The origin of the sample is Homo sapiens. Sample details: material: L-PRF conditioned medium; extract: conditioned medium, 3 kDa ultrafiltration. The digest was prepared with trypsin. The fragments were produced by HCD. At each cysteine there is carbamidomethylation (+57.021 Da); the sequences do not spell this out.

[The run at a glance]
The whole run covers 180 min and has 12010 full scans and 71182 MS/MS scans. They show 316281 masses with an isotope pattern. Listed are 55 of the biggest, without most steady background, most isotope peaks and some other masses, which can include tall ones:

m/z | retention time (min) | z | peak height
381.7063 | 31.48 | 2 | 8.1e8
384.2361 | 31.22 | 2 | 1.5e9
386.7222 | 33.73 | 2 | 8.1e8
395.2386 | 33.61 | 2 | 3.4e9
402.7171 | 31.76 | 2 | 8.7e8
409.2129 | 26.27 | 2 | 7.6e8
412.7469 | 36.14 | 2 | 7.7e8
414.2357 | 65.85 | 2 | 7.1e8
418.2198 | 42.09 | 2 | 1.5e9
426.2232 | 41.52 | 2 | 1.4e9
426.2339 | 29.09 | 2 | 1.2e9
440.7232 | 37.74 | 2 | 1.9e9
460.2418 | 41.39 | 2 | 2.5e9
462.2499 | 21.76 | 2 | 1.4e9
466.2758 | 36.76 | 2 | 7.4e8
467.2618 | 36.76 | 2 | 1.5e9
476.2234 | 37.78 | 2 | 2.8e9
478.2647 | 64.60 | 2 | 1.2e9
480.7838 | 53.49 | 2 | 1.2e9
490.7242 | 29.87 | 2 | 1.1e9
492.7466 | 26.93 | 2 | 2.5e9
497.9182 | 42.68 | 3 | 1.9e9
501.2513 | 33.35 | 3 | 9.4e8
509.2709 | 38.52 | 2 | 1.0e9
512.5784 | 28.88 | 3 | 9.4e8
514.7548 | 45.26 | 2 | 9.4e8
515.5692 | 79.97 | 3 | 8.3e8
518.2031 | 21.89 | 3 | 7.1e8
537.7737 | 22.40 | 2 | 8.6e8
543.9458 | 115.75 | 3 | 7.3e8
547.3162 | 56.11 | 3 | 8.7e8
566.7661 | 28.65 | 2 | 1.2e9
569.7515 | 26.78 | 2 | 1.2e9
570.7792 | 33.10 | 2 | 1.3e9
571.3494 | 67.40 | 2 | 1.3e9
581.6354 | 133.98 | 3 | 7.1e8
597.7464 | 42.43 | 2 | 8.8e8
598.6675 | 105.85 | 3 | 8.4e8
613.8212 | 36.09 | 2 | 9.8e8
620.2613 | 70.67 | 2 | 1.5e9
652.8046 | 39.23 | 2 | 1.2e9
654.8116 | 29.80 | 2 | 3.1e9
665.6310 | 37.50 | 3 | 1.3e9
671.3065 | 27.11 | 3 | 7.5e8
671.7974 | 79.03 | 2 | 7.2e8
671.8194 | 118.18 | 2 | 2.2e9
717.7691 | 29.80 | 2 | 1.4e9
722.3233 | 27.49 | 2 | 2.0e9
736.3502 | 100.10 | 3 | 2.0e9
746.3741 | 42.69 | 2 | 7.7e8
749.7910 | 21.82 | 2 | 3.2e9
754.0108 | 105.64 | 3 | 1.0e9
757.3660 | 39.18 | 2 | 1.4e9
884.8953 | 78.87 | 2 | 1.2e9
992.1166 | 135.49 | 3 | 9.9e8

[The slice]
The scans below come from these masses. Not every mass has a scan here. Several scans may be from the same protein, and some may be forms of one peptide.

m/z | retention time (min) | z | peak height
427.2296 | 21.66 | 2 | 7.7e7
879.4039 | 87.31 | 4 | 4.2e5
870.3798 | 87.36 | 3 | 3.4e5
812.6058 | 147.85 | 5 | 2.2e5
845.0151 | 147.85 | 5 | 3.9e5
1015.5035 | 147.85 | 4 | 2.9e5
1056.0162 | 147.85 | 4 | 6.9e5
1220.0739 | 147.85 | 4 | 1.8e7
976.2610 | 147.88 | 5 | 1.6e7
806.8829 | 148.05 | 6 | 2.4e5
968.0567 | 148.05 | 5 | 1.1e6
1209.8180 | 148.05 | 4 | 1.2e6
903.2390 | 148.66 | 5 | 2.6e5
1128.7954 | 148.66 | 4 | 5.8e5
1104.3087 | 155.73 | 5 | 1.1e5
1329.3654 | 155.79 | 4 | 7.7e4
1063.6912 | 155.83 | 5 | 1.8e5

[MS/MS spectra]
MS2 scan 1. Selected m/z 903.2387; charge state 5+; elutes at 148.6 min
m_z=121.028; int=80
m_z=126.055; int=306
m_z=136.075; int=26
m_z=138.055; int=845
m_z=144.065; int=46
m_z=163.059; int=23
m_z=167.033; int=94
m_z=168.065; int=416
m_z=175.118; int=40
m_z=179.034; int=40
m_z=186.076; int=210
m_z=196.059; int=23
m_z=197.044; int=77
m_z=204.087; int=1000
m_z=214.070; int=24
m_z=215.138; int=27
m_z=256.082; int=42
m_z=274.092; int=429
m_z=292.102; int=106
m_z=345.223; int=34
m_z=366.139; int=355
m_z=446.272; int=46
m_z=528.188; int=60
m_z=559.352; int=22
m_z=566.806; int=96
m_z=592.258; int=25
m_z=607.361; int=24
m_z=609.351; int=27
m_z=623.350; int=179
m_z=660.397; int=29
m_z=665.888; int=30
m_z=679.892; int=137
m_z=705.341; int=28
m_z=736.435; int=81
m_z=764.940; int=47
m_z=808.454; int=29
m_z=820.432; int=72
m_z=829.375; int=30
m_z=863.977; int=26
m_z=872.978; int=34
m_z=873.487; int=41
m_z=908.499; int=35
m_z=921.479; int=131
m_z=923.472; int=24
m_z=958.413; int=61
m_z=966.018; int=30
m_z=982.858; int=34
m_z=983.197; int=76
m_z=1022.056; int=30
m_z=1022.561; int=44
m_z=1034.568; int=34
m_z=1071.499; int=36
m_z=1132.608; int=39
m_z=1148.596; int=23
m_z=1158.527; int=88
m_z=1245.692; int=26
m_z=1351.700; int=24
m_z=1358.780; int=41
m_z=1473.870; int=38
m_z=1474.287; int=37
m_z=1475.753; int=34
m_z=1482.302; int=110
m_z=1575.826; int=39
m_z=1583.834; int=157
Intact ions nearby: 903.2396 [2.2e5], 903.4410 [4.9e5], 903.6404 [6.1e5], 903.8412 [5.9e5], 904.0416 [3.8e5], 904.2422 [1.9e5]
Ion assignments:
175.118 → y(1) +R
345.223 → y(3) +GL
446.272 → y(4) +T
559.352 → y(5) +L
660.397 → y(6) +T
820.432 → y(7) +C
921.479 → y(8) +T
1034.568 → y(9) +L
1148.596 → y(10) +N
607.361 → b(5)
1132.608 → b(10)
566.806 → b(10) 2+
1245.692 → b(11) +L
623.350 → b(11) 2+
1358.780 → b(12) +L
679.892 → b(12) 2+
736.435 → b(13) 2+ +L
764.940 → b(14) 2+ +G
808.454 → b(15) 2+ +S
872.978 → b(16) 2+ +E
908.499 → b(17) 2+ +A
1022.056 → b(19) 2+ +NL
863.977 → b(16)-H2O 2+
138.055 → HexNAc fragment
144.065 → HexNAc fragment
168.065 → HexNAc-2H2O
186.076 → HexNAc-H2O
204.087 → HexNAc
274.092 → NeuAc-H2O
292.102 → NeuAc
366.139 → HexHexNAc
528.188 → Hex2HexNAc
1482.302 → Y0 2+
1583.834 → Y1 2+
215.138 → int(LT)
873.487 → b(16) 2+ 13C
1022.561 → b(19) 2+ 13C
Sequences that fit:
1. LSLHRPALEDLLLGSEAN(HexNAc3Hex4NeuAc1)LTCTLTGLR [90%]
From: Immunoglobulin heavy constant alpha 1 (IGHA1, P01876) (or a close relative)

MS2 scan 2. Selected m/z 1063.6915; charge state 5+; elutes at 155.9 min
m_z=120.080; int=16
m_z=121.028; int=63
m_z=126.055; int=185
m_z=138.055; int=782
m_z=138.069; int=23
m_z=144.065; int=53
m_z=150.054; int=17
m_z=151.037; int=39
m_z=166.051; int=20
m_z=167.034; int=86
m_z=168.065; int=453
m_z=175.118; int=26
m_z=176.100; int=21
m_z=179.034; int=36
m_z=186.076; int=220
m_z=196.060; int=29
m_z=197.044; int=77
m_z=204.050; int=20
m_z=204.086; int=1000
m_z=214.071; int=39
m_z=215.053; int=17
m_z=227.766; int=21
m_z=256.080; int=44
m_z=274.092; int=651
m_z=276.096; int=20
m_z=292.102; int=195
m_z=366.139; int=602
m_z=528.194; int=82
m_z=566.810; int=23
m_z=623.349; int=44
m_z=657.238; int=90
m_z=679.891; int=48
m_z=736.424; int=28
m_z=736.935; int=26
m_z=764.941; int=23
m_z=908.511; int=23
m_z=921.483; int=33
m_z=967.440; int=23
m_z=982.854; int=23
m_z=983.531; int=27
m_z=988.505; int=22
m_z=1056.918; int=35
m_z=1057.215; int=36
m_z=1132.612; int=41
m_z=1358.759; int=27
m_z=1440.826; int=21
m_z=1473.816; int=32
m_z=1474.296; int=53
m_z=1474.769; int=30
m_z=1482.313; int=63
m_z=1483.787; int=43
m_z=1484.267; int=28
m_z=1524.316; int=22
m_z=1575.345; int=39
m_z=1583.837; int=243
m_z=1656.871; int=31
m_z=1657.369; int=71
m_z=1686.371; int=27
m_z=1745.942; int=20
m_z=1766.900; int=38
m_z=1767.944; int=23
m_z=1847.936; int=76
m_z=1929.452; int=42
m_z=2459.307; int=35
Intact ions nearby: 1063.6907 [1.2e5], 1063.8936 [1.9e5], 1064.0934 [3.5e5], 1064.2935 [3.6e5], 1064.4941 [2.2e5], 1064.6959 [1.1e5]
Ion assignments:
175.118 → y(1) +R
921.483 → y(8)
1132.612 → b(10)
566.810 → b(10) 2+
623.349 → b(11) 2+ +L
1358.759 → b(12) +L
679.891 → b(12) 2+
736.424 → b(13) 2+ +L
764.941 → b(14) 2+ +G
908.511 → b(17) 2+ +SEA
138.055 → HexNAc fragment
144.065 → HexNAc fragment
168.065 → HexNAc-2H2O
186.076 → HexNAc-H2O
204.086 → HexNAc
274.092 → NeuAc-H2O
292.102 → NeuAc
366.139 → HexHexNAc
528.194 → Hex2HexNAc
657.238 → HexHexNAcNeuAc
1482.313 → Y0 2+
1583.837 → Y1 2+
1656.871 → Y1+Fuc 2+
1657.369 → Y1+Fuc 2+ 13C
Sequences that fit:
1. LSLHRPALEDLLLGSEAN(HexNAc4Hex5Fuc1NeuAc2)LTCTLTGLR [90%]
From: Immunoglobulin heavy constant alpha 1 (IGHA1, P01876) (or a close relative)

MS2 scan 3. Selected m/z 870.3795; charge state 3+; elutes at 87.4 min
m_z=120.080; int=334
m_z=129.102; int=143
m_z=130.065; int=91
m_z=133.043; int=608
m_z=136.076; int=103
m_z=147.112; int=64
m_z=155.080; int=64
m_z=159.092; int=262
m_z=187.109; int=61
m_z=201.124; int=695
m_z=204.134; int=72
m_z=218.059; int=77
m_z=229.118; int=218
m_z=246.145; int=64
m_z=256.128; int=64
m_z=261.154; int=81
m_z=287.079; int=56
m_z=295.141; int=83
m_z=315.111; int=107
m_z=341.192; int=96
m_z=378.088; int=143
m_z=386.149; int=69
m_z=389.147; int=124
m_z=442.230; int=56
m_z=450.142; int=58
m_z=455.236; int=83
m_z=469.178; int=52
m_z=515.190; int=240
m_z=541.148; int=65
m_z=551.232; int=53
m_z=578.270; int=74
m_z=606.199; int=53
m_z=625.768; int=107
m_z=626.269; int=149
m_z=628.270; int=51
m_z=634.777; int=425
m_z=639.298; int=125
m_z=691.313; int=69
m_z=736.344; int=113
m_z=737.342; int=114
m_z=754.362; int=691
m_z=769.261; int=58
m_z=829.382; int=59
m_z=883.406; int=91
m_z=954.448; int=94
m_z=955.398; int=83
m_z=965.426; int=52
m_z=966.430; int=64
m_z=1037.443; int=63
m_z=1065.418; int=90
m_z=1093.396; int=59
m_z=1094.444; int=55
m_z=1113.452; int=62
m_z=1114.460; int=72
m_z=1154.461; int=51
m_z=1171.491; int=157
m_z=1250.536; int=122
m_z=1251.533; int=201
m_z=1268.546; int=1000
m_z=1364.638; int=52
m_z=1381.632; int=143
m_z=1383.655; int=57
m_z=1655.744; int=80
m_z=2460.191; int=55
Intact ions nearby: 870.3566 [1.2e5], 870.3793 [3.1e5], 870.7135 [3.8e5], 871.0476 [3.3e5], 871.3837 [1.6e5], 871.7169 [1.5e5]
Ion assignments:
147.112 → y(1) +K
204.134 → y(2) +G
341.192 → y(3) +H
455.236 → y(4) +N
754.362 → y(6) +PW(ox)
883.406 → y(7) +E
954.448 → y(8) +A
1114.460 → y(9) +C
1171.491 → y(10) +G
1268.546 → y(11) +P
634.777 → y(11) 2+
1381.632 → y(12) +L
691.313 → y(12) 2+
229.118 → b(2) +DL
389.147 → b(3) +C
606.199 → b(5) +GC
769.261 → b(6) +Y
129.102 → y(1)-H2O
187.109 → y(2)-NH3
737.342 → y(6)-NH3
1154.461 → y(10)-NH3
1250.536 → y(11)-H2O
1251.533 → y(11)-NH3
625.768 → y(11)-H2O 2+
626.269 → y(11)-NH3 2+
201.124 → a(2)
155.080 → int(PG)
218.059 → int(CG)
315.111 → int(PGC)
378.088 → int(CGC)
386.149 → int(PGCA)
515.190 → int(PGCAE)
541.148 → int(CGCY)
551.232 → int(PW(ox)NH)
133.043 → imm(C(cam))
136.076 → imm(Y)
159.092 → imm(W)
Sequences that fit:
1. DLCGCYSVSSVLPGCAEPW(ox)NHGK [60%]
2. DLCGCYSVSSVLPGCAEP(ox)WNHGK [15%]
These differ only in where the modification sits.
From: Immunoglobulin heavy constant alpha 1 (IGHA1, P01876), if the peptide is right

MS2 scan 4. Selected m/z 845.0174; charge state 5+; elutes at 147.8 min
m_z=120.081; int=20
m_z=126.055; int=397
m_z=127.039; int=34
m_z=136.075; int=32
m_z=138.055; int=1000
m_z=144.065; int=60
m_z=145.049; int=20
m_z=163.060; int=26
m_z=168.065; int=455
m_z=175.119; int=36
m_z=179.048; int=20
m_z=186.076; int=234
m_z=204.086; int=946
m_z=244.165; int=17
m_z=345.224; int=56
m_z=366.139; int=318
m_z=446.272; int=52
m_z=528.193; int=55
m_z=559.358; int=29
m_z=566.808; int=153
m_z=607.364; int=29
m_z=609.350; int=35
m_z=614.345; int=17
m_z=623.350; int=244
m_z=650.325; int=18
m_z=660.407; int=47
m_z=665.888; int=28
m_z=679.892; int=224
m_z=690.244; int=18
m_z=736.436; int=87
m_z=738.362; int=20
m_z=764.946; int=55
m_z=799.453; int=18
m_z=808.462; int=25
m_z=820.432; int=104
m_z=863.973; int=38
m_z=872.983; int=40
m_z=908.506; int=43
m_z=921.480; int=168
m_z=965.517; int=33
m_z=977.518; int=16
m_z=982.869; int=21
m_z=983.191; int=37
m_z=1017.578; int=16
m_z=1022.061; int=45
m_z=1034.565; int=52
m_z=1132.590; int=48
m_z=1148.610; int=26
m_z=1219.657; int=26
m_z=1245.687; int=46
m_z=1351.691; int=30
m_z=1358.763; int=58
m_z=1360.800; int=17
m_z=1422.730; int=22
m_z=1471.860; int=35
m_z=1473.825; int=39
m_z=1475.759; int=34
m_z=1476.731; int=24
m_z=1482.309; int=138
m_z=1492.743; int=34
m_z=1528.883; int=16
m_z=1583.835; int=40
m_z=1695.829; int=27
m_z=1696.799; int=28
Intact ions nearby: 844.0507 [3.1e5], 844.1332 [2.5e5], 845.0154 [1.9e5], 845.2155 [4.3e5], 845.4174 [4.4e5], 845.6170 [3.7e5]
Ion assignments:
175.119 → y(1) +R
345.224 → y(3) +GL
446.272 → y(4) +T
559.358 → y(5) +L
660.407 → y(6) +T
820.432 → y(7) +C
921.480 → y(8) +T
1034.565 → y(9) +L
1148.610 → y(10) +N
1219.657 → y(11) +A
1492.743 → y(14) +GSE
607.364 → b(5)
1017.578 → b(9)
566.808 → b(10) 2+ +D
1245.687 → b(11) +L
623.350 → b(11) 2+
1358.763 → b(12) +L
679.892 → b(12) 2+
1471.860 → b(13) +L
736.436 → b(13) 2+
1528.883 → b(14) +G
764.946 → b(14) 2+
808.462 → b(15) 2+ +S
872.983 → b(16) 2+ +E
908.506 → b(17) 2+ +A
965.517 → b(18) 2+ +N
1022.061 → b(19) 2+ +L
738.362 → y(14)-NH3 2+
614.345 → b(11)-H2O 2+
799.453 → b(15)-H2O 2+
863.973 → b(16)-H2O 2+
138.055 → HexNAc fragment
144.065 → HexNAc fragment
168.065 → HexNAc-2H2O
186.076 → HexNAc-H2O
204.086 → HexNAc
366.139 → HexHexNAc
528.193 → Hex2HexNAc
1482.309 → Y0 2+
1583.835 → Y1 2+
Sequences that fit:
1. LSLHRPALEDLLLGSEAN(HexNAc3Hex4)LTCTLTGLR [90%]
From: Immunoglobulin heavy constant alpha 1 (IGHA1, P01876) (or a close relative)

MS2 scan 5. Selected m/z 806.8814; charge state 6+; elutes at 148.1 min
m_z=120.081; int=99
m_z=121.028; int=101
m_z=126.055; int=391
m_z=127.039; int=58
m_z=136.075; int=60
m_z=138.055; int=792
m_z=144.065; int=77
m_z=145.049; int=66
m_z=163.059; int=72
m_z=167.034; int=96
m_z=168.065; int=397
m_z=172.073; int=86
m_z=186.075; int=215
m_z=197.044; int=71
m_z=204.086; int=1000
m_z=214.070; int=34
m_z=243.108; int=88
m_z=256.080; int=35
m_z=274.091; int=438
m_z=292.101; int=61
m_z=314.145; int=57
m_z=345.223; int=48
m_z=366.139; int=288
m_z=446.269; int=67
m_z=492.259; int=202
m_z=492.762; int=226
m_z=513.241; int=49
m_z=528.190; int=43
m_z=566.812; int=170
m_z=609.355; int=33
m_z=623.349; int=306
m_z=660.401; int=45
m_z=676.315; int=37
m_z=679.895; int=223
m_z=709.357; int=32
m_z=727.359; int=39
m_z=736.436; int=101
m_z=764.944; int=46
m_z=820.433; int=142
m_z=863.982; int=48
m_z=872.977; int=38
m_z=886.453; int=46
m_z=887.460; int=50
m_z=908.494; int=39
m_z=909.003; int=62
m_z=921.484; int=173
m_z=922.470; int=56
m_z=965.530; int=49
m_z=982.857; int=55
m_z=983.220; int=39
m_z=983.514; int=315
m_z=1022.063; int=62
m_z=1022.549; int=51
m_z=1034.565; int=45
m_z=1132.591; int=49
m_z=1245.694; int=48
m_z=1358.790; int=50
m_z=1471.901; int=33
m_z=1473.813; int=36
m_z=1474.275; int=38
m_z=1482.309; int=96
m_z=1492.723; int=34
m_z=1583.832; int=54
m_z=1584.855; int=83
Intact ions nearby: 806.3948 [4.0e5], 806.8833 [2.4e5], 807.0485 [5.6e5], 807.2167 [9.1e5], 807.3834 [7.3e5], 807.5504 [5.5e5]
Ion assignments:
345.223 → y(3) +GLR
446.269 → y(4) +T
660.401 → y(6) +TL
820.433 → y(7) +C
921.484 → y(8) +T
1034.565 → y(9) +L
1492.723 → y(14)
1132.591 → b(10)
566.812 → b(10) 2+
1245.694 → b(11) +L
623.349 → b(11) 2+
1358.790 → b(12) +L
679.895 → b(12) 2+
736.436 → b(13) 2+ +L
764.944 → b(14) 2+ +G
872.977 → b(16) 2+ +SE
908.494 → b(17) 2+ +A
965.530 → b(18) 2+ +N
1022.063 → b(19) 2+ +L
709.357 → y(13)-H2O 2+
863.982 → b(16)-H2O 2+
138.055 → HexNAc fragment
144.065 → HexNAc fragment
168.065 → HexNAc-2H2O
186.075 → HexNAc-H2O
204.086 → HexNAc
274.091 → NeuAc-H2O
292.101 → NeuAc
366.139 → HexHexNAc
528.190 → Hex2HexNAc
1482.309 → Y0 2+
1583.832 → Y1 2+
909.003 → b(17) 2+ 13C
Sequences that fit:
1. LSLHRPALEDLLLGSEAN(HexNAc3Hex6NeuAc1)LTCTLTGLR [90%]
From: Immunoglobulin heavy constant alpha 1 (IGHA1, P01876) (or a close relative)

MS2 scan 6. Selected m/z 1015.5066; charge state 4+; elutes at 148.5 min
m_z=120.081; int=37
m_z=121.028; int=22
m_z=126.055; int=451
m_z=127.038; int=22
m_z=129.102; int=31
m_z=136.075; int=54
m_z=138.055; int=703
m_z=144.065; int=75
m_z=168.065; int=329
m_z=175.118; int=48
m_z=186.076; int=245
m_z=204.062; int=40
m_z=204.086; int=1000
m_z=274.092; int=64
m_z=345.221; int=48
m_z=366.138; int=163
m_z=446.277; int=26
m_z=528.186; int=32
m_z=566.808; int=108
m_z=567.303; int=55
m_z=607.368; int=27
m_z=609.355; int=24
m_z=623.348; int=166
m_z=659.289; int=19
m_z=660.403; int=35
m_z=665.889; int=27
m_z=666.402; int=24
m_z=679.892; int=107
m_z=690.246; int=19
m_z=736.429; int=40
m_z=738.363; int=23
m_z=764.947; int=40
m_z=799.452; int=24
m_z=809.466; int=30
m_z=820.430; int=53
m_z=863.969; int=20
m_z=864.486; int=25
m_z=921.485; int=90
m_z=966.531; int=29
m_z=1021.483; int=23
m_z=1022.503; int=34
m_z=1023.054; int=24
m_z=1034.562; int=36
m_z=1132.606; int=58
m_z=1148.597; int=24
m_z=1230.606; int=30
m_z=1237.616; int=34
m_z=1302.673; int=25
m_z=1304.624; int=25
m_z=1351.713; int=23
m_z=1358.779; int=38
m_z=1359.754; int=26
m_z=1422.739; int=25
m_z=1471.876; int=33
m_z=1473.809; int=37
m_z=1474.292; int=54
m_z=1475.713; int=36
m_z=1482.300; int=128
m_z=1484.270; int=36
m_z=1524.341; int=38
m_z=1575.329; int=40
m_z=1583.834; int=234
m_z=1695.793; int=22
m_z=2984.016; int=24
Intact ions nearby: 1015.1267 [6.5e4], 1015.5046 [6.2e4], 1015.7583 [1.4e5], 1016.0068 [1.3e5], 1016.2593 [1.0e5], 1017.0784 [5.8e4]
Ion assignments:
175.118 → y(1) +R
345.221 → y(3) +GL
446.277 → y(4) +T
660.403 → y(6) +TL
820.430 → y(7) +C
921.485 → y(8) +T
1034.562 → y(9) +L
1148.597 → y(10) +N
607.368 → b(5)
1132.606 → b(10)
566.808 → b(10) 2+
623.348 → b(11) 2+ +L
1358.779 → b(12) +L
679.892 → b(12) 2+
1471.876 → b(13) +L
736.429 → b(13) 2+
764.947 → b(14) 2+ +G
1475.713 → y(14)-NH3
738.363 → y(14)-NH3 2+
799.452 → b(15)-H2O 2+
863.969 → b(16)-H2O 2+
138.055 → HexNAc fragment
144.065 → HexNAc fragment
168.065 → HexNAc-2H2O
186.076 → HexNAc-H2O
204.086 → HexNAc
366.138 → HexHexNAc
528.186 → Hex2HexNAc
1482.300 → Y0 2+
1583.834 → Y1 2+
Sequences that fit:
1. LSLHRPALEDLLLGSEAN(HexNAc3Hex3)LTCTLTGLR [90%]
From: Immunoglobulin heavy constant alpha 1 (IGHA1, P01876) (or a close relative)

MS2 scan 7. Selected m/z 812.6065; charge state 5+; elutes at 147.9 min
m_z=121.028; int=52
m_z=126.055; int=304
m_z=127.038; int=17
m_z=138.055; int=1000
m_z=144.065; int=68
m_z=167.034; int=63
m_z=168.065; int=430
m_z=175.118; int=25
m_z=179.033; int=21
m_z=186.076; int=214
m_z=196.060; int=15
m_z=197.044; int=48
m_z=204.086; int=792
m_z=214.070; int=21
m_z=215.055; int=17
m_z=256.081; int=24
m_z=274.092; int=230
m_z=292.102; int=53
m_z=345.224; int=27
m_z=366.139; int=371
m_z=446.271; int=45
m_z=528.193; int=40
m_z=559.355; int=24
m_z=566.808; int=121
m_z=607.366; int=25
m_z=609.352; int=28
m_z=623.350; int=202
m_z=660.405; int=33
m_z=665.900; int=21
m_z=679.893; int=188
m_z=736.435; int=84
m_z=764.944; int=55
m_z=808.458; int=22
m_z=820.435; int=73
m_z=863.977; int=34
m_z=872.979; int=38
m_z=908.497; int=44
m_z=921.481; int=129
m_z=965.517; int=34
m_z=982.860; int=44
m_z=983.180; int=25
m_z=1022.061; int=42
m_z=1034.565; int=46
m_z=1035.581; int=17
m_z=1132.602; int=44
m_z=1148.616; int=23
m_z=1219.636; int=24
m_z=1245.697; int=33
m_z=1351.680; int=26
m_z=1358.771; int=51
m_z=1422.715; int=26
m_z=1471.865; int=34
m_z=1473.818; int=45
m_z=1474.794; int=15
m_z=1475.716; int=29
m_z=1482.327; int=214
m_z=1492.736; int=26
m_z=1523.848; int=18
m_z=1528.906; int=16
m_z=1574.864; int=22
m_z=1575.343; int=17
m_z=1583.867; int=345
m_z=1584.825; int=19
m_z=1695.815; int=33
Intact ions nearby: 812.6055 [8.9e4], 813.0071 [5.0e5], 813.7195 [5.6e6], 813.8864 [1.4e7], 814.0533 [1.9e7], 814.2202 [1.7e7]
Ion assignments: -
Sequences that fit: none found

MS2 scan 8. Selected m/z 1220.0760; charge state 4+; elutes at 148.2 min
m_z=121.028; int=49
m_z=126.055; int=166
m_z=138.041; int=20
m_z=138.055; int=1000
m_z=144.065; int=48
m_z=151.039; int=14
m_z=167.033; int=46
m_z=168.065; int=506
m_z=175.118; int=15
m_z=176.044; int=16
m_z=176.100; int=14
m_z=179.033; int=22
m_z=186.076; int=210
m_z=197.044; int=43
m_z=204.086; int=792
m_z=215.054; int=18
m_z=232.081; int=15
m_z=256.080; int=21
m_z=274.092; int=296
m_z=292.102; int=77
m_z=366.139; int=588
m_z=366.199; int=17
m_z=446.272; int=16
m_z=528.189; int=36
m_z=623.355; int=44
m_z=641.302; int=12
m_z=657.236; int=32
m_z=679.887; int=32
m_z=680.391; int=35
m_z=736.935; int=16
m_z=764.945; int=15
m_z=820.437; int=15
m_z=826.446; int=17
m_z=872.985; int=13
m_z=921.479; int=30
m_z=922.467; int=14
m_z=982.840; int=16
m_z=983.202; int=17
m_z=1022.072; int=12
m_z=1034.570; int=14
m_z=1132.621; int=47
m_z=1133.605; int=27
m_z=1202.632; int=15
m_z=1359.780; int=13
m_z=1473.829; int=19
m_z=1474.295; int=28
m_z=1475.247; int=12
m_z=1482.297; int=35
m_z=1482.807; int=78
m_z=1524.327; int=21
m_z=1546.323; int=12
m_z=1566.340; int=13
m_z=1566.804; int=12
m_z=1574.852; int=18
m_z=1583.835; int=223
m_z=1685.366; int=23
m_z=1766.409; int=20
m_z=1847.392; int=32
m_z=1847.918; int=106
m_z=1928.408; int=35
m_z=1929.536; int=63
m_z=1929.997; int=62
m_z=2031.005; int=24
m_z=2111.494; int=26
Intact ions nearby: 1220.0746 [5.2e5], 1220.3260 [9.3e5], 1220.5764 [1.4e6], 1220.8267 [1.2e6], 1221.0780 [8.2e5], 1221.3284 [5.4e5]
Ion assignments:
175.118 → y(1) +R
446.272 → y(4) +TGL
820.437 → y(7) +CTL
921.479 → y(8) +T
1034.570 → y(9) +L
1132.621 → b(10)
623.355 → b(11) 2+ +L
679.887 → b(12) 2+ +L
764.945 → b(14) 2+ +LG
872.985 → b(16) 2+ +SE
1022.072 → b(19) 2+ +ANL
1202.632 → y(11)-NH3
1929.997 → y(18)-NH3
138.055 → HexNAc fragment
144.065 → HexNAc fragment
168.065 → HexNAc-2H2O
186.076 → HexNAc-H2O
204.086 → HexNAc
274.092 → NeuAc-H2O
292.102 → NeuAc
366.139 → HexHexNAc
528.189 → Hex2HexNAc
657.236 → HexHexNAcNeuAc
1482.297 → Y0 2+
1583.835 → Y1 2+
1685.366 → Y2 2+
1766.409 → Y3 2+
680.391 → b(12) 2+ 13C
1482.807 → Y0 2+ 13C
Sequences that fit:
1. LSLHRPALEDLLLGSEAN(HexNAc4Hex5NeuAc1)LTCTLTGLR [90%]
From: Immunoglobulin heavy constant alpha 1 (IGHA1, P01876) (or a close relative)

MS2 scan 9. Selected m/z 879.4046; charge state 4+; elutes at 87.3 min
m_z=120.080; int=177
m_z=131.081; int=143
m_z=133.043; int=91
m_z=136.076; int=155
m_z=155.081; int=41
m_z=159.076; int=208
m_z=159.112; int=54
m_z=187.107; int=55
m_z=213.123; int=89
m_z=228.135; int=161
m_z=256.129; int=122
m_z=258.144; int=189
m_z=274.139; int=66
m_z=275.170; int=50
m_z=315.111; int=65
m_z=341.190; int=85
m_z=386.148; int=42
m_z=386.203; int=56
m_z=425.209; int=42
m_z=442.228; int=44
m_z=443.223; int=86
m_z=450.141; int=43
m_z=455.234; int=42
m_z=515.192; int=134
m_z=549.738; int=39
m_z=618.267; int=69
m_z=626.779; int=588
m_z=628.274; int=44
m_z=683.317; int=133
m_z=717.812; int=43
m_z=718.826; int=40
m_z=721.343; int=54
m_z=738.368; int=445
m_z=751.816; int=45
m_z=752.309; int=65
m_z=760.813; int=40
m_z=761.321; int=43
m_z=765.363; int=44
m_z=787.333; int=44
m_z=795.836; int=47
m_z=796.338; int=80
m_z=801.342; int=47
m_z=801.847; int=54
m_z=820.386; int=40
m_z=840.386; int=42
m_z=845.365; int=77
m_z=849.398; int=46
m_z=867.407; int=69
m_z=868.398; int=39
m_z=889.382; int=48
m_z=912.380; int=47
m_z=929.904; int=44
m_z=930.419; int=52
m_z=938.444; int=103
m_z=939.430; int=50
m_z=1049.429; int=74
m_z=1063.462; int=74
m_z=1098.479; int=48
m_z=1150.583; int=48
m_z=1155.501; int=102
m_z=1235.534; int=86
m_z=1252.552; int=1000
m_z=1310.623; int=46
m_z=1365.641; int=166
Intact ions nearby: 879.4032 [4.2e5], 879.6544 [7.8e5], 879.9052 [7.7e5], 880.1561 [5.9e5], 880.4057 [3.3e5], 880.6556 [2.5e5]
Ion assignments:
341.190 → y(3) +HGK
455.234 → y(4) +N
738.368 → y(6) +PW
867.407 → y(7) +E
938.444 → y(8) +A
1098.479 → y(9) +C
549.738 → y(9) 2+
1155.501 → y(10) +G
1252.552 → y(11) +P
626.779 → y(11) 2+
1365.641 → y(12) +L
683.317 → y(12) 2+
159.076 → b(2) +SA
258.144 → b(3) +V
386.203 → b(4) +Q
443.223 → b(5) +G
1150.583 → b(11)
1310.623 → b(12) +C
889.382 → b(16) 2+
187.107 → y(2)-NH3
721.343 → y(6)-NH3
849.398 → y(7)-H2O
1235.534 → y(11)-NH3
618.267 → y(11)-NH3 2+
425.209 → b(5)-H2O
929.904 → b(17)-H2O 2+
131.081 → a(2)
155.081 → int(GP)
228.135 → int(VQ)
256.129 → int(SVS-H2O)
274.139 → int(SVS)
315.111 → int(PGC)
386.148 → int(PGCA)
515.192 → int(PGCAE)
133.043 → imm(C(cam))
136.076 → imm(Y)
Sequences that fit:
1. SAVQGPPERDLCGCYSVSSVLPGCAEPWNHGK [99%]
From: Immunoglobulin heavy constant alpha 1 (IGHA1, P01876)

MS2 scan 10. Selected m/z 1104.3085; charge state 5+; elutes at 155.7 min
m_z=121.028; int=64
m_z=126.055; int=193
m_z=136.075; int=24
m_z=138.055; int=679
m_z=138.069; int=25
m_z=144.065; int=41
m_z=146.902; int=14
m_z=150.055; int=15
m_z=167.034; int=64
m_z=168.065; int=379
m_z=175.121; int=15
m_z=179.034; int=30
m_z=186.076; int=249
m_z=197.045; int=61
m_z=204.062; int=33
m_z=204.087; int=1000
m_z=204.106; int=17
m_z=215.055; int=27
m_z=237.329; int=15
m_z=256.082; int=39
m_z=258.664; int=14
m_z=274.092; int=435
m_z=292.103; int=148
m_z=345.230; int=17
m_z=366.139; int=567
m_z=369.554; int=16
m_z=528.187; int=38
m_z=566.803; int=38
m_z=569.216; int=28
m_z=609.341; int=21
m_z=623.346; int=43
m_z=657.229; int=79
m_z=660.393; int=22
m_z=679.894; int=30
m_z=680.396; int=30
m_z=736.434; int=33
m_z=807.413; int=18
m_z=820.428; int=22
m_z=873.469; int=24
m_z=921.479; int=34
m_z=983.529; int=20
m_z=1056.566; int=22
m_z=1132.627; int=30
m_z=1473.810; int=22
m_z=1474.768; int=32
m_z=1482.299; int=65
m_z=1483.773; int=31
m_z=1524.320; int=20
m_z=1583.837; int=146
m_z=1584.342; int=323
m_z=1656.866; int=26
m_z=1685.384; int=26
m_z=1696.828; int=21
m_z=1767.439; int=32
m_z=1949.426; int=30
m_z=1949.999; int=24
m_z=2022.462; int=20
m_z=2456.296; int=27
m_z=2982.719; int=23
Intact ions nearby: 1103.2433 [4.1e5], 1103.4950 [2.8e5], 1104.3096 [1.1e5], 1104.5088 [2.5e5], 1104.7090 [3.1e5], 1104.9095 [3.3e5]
Ion assignments:
175.121 → y(1) +R
345.230 → y(3) +GL
660.393 → y(6) +TLT
820.428 → y(7) +C
921.479 → y(8) +T
1132.627 → b(10)
566.803 → b(10) 2+
623.346 → b(11) 2+ +L
679.894 → b(12) 2+ +L
736.434 → b(13) 2+ +L
138.055 → HexNAc fragment
144.065 → HexNAc fragment
168.065 → HexNAc-2H2O
186.076 → HexNAc-H2O
204.087 → HexNAc
274.092 → NeuAc-H2O
292.103 → NeuAc
366.139 → HexHexNAc
528.187 → Hex2HexNAc
657.229 → HexHexNAcNeuAc
1482.299 → Y0 2+
1583.837 → Y1 2+
1656.866 → Y1+Fuc 2+
1685.384 → Y2 2+
680.396 → b(12) 2+ 13C
1584.342 → Y1 2+ 13C
Sequences that fit:
1. LSLHRPALEDLLLGSEAN(HexNAc5Hex5Fuc1NeuAc2)LTCTLTGLR [90%]
From: Immunoglobulin heavy constant alpha 1 (IGHA1, P01876) (or a close relative)

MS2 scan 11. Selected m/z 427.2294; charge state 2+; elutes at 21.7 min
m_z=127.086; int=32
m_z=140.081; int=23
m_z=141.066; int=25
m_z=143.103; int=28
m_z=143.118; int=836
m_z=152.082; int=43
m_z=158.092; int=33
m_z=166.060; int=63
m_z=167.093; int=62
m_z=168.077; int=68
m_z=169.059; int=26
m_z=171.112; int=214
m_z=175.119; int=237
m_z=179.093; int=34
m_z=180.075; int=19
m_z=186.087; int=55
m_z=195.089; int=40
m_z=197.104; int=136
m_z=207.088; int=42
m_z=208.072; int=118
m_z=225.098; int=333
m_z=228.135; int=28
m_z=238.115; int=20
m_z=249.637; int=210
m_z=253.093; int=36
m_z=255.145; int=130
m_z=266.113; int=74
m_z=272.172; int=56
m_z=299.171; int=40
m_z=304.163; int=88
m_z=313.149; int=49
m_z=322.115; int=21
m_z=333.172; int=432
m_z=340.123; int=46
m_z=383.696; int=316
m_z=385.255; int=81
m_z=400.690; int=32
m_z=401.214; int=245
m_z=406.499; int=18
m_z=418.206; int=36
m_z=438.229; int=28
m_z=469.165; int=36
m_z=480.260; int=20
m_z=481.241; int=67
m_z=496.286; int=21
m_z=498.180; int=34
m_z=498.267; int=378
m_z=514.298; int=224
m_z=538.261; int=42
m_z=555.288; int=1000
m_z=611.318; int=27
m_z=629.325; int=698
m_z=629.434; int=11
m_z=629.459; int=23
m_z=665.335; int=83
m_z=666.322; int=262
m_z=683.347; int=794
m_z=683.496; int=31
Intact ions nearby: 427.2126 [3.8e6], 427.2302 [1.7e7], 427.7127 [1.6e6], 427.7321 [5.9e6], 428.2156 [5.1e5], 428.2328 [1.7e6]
Ion assignments:
175.119 → y(1) +R
304.163 → y(2) +E
401.214 → y(3) +P
498.267 → y(4) +P
249.637 → y(4) 2+
555.288 → y(5) +G
683.347 → y(6) +Q
171.112 → b(2) +AV
299.171 → b(3) +Q
158.092 → y(1)-NH3
480.260 → y(4)-H2O
481.241 → y(4)-NH3
538.261 → y(5)-NH3
665.335 → y(6)-H2O
666.322 → y(6)-NH3
333.172 → y(6)-H2O 2+
143.118 → a(2)
186.087 → int(QG)
228.135 → int(VQ)
Sequences that fit:
1. AVQGPPER [99%]
From: Immunoglobulin heavy constant alpha 1 (IGHA1, P01876) (or a close relative)

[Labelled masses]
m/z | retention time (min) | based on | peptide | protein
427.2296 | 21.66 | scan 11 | AVQGPPER | IGHA1 (or a close relative)
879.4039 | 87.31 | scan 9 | SAVQGPPERDLCGCYSVSSVLPGCAEPWNHGK | IGHA1
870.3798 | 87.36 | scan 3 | DLCGCYSVSSVLPGCAEPW(ox)NHGK (uncertain) | IGHA1, if the peptide is right
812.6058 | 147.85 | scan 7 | no label | -
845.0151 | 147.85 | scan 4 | LSLHRPALEDLLLGSEAN(HexNAc3Hex4)LTCTLTGLR | IGHA1 (or a close relative)
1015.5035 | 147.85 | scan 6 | LSLHRPALEDLLLGSEAN(HexNAc3Hex3)LTCTLTGLR | IGHA1 (or a close relative)
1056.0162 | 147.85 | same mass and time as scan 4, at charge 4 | LSLHRPALEDLLLGSEAN(HexNAc3Hex4)LTCTLTGLR | IGHA1 (or a close relative)
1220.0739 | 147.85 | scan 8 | LSLHRPALEDLLLGSEAN(HexNAc4Hex5NeuAc1)LTCTLTGLR | IGHA1 (or a close relative)
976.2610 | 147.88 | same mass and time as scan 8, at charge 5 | LSLHRPALEDLLLGSEAN(HexNAc4Hex5NeuAc1)LTCTLTGLR | IGHA1 (or a close relative)
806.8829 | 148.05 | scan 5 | LSLHRPALEDLLLGSEAN(HexNAc3Hex6NeuAc1)LTCTLTGLR | IGHA1 (or a close relative)
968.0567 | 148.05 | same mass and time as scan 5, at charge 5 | LSLHRPALEDLLLGSEAN(HexNAc3Hex6NeuAc1)LTCTLTGLR | IGHA1 (or a close relative)
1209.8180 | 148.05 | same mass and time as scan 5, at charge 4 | LSLHRPALEDLLLGSEAN(HexNAc3Hex6NeuAc1)LTCTLTGLR | IGHA1 (or a close relative)
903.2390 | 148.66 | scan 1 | LSLHRPALEDLLLGSEAN(HexNAc3Hex4NeuAc1)LTCTLTGLR | IGHA1 (or a close relative)
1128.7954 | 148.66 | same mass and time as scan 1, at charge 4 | LSLHRPALEDLLLGSEAN(HexNAc3Hex4NeuAc1)LTCTLTGLR | IGHA1 (or a close relative)
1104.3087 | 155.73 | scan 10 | LSLHRPALEDLLLGSEAN(HexNAc5Hex5Fuc1NeuAc2)LTCTLTGLR | IGHA1 (or a close relative)
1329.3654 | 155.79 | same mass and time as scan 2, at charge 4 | LSLHRPALEDLLLGSEAN(HexNAc4Hex5Fuc1NeuAc2)LTCTLTGLR | IGHA1 (or a close relative)
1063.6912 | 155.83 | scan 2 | LSLHRPALEDLLLGSEAN(HexNAc4Hex5Fuc1NeuAc2)LTCTLTGLR | IGHA1 (or a close relative)

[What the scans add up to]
- Scans 1, 2, 4, 5, 6, 8, 9, 10 and 11: 3 peptides of Immunoglobulin heavy constant alpha 1 (IGHA1, P01876). These scans cover residues 127-153 and 169-200 of its 398 residues. 2 of the peptides could also come from a close relative. Scan 3 may belong here too.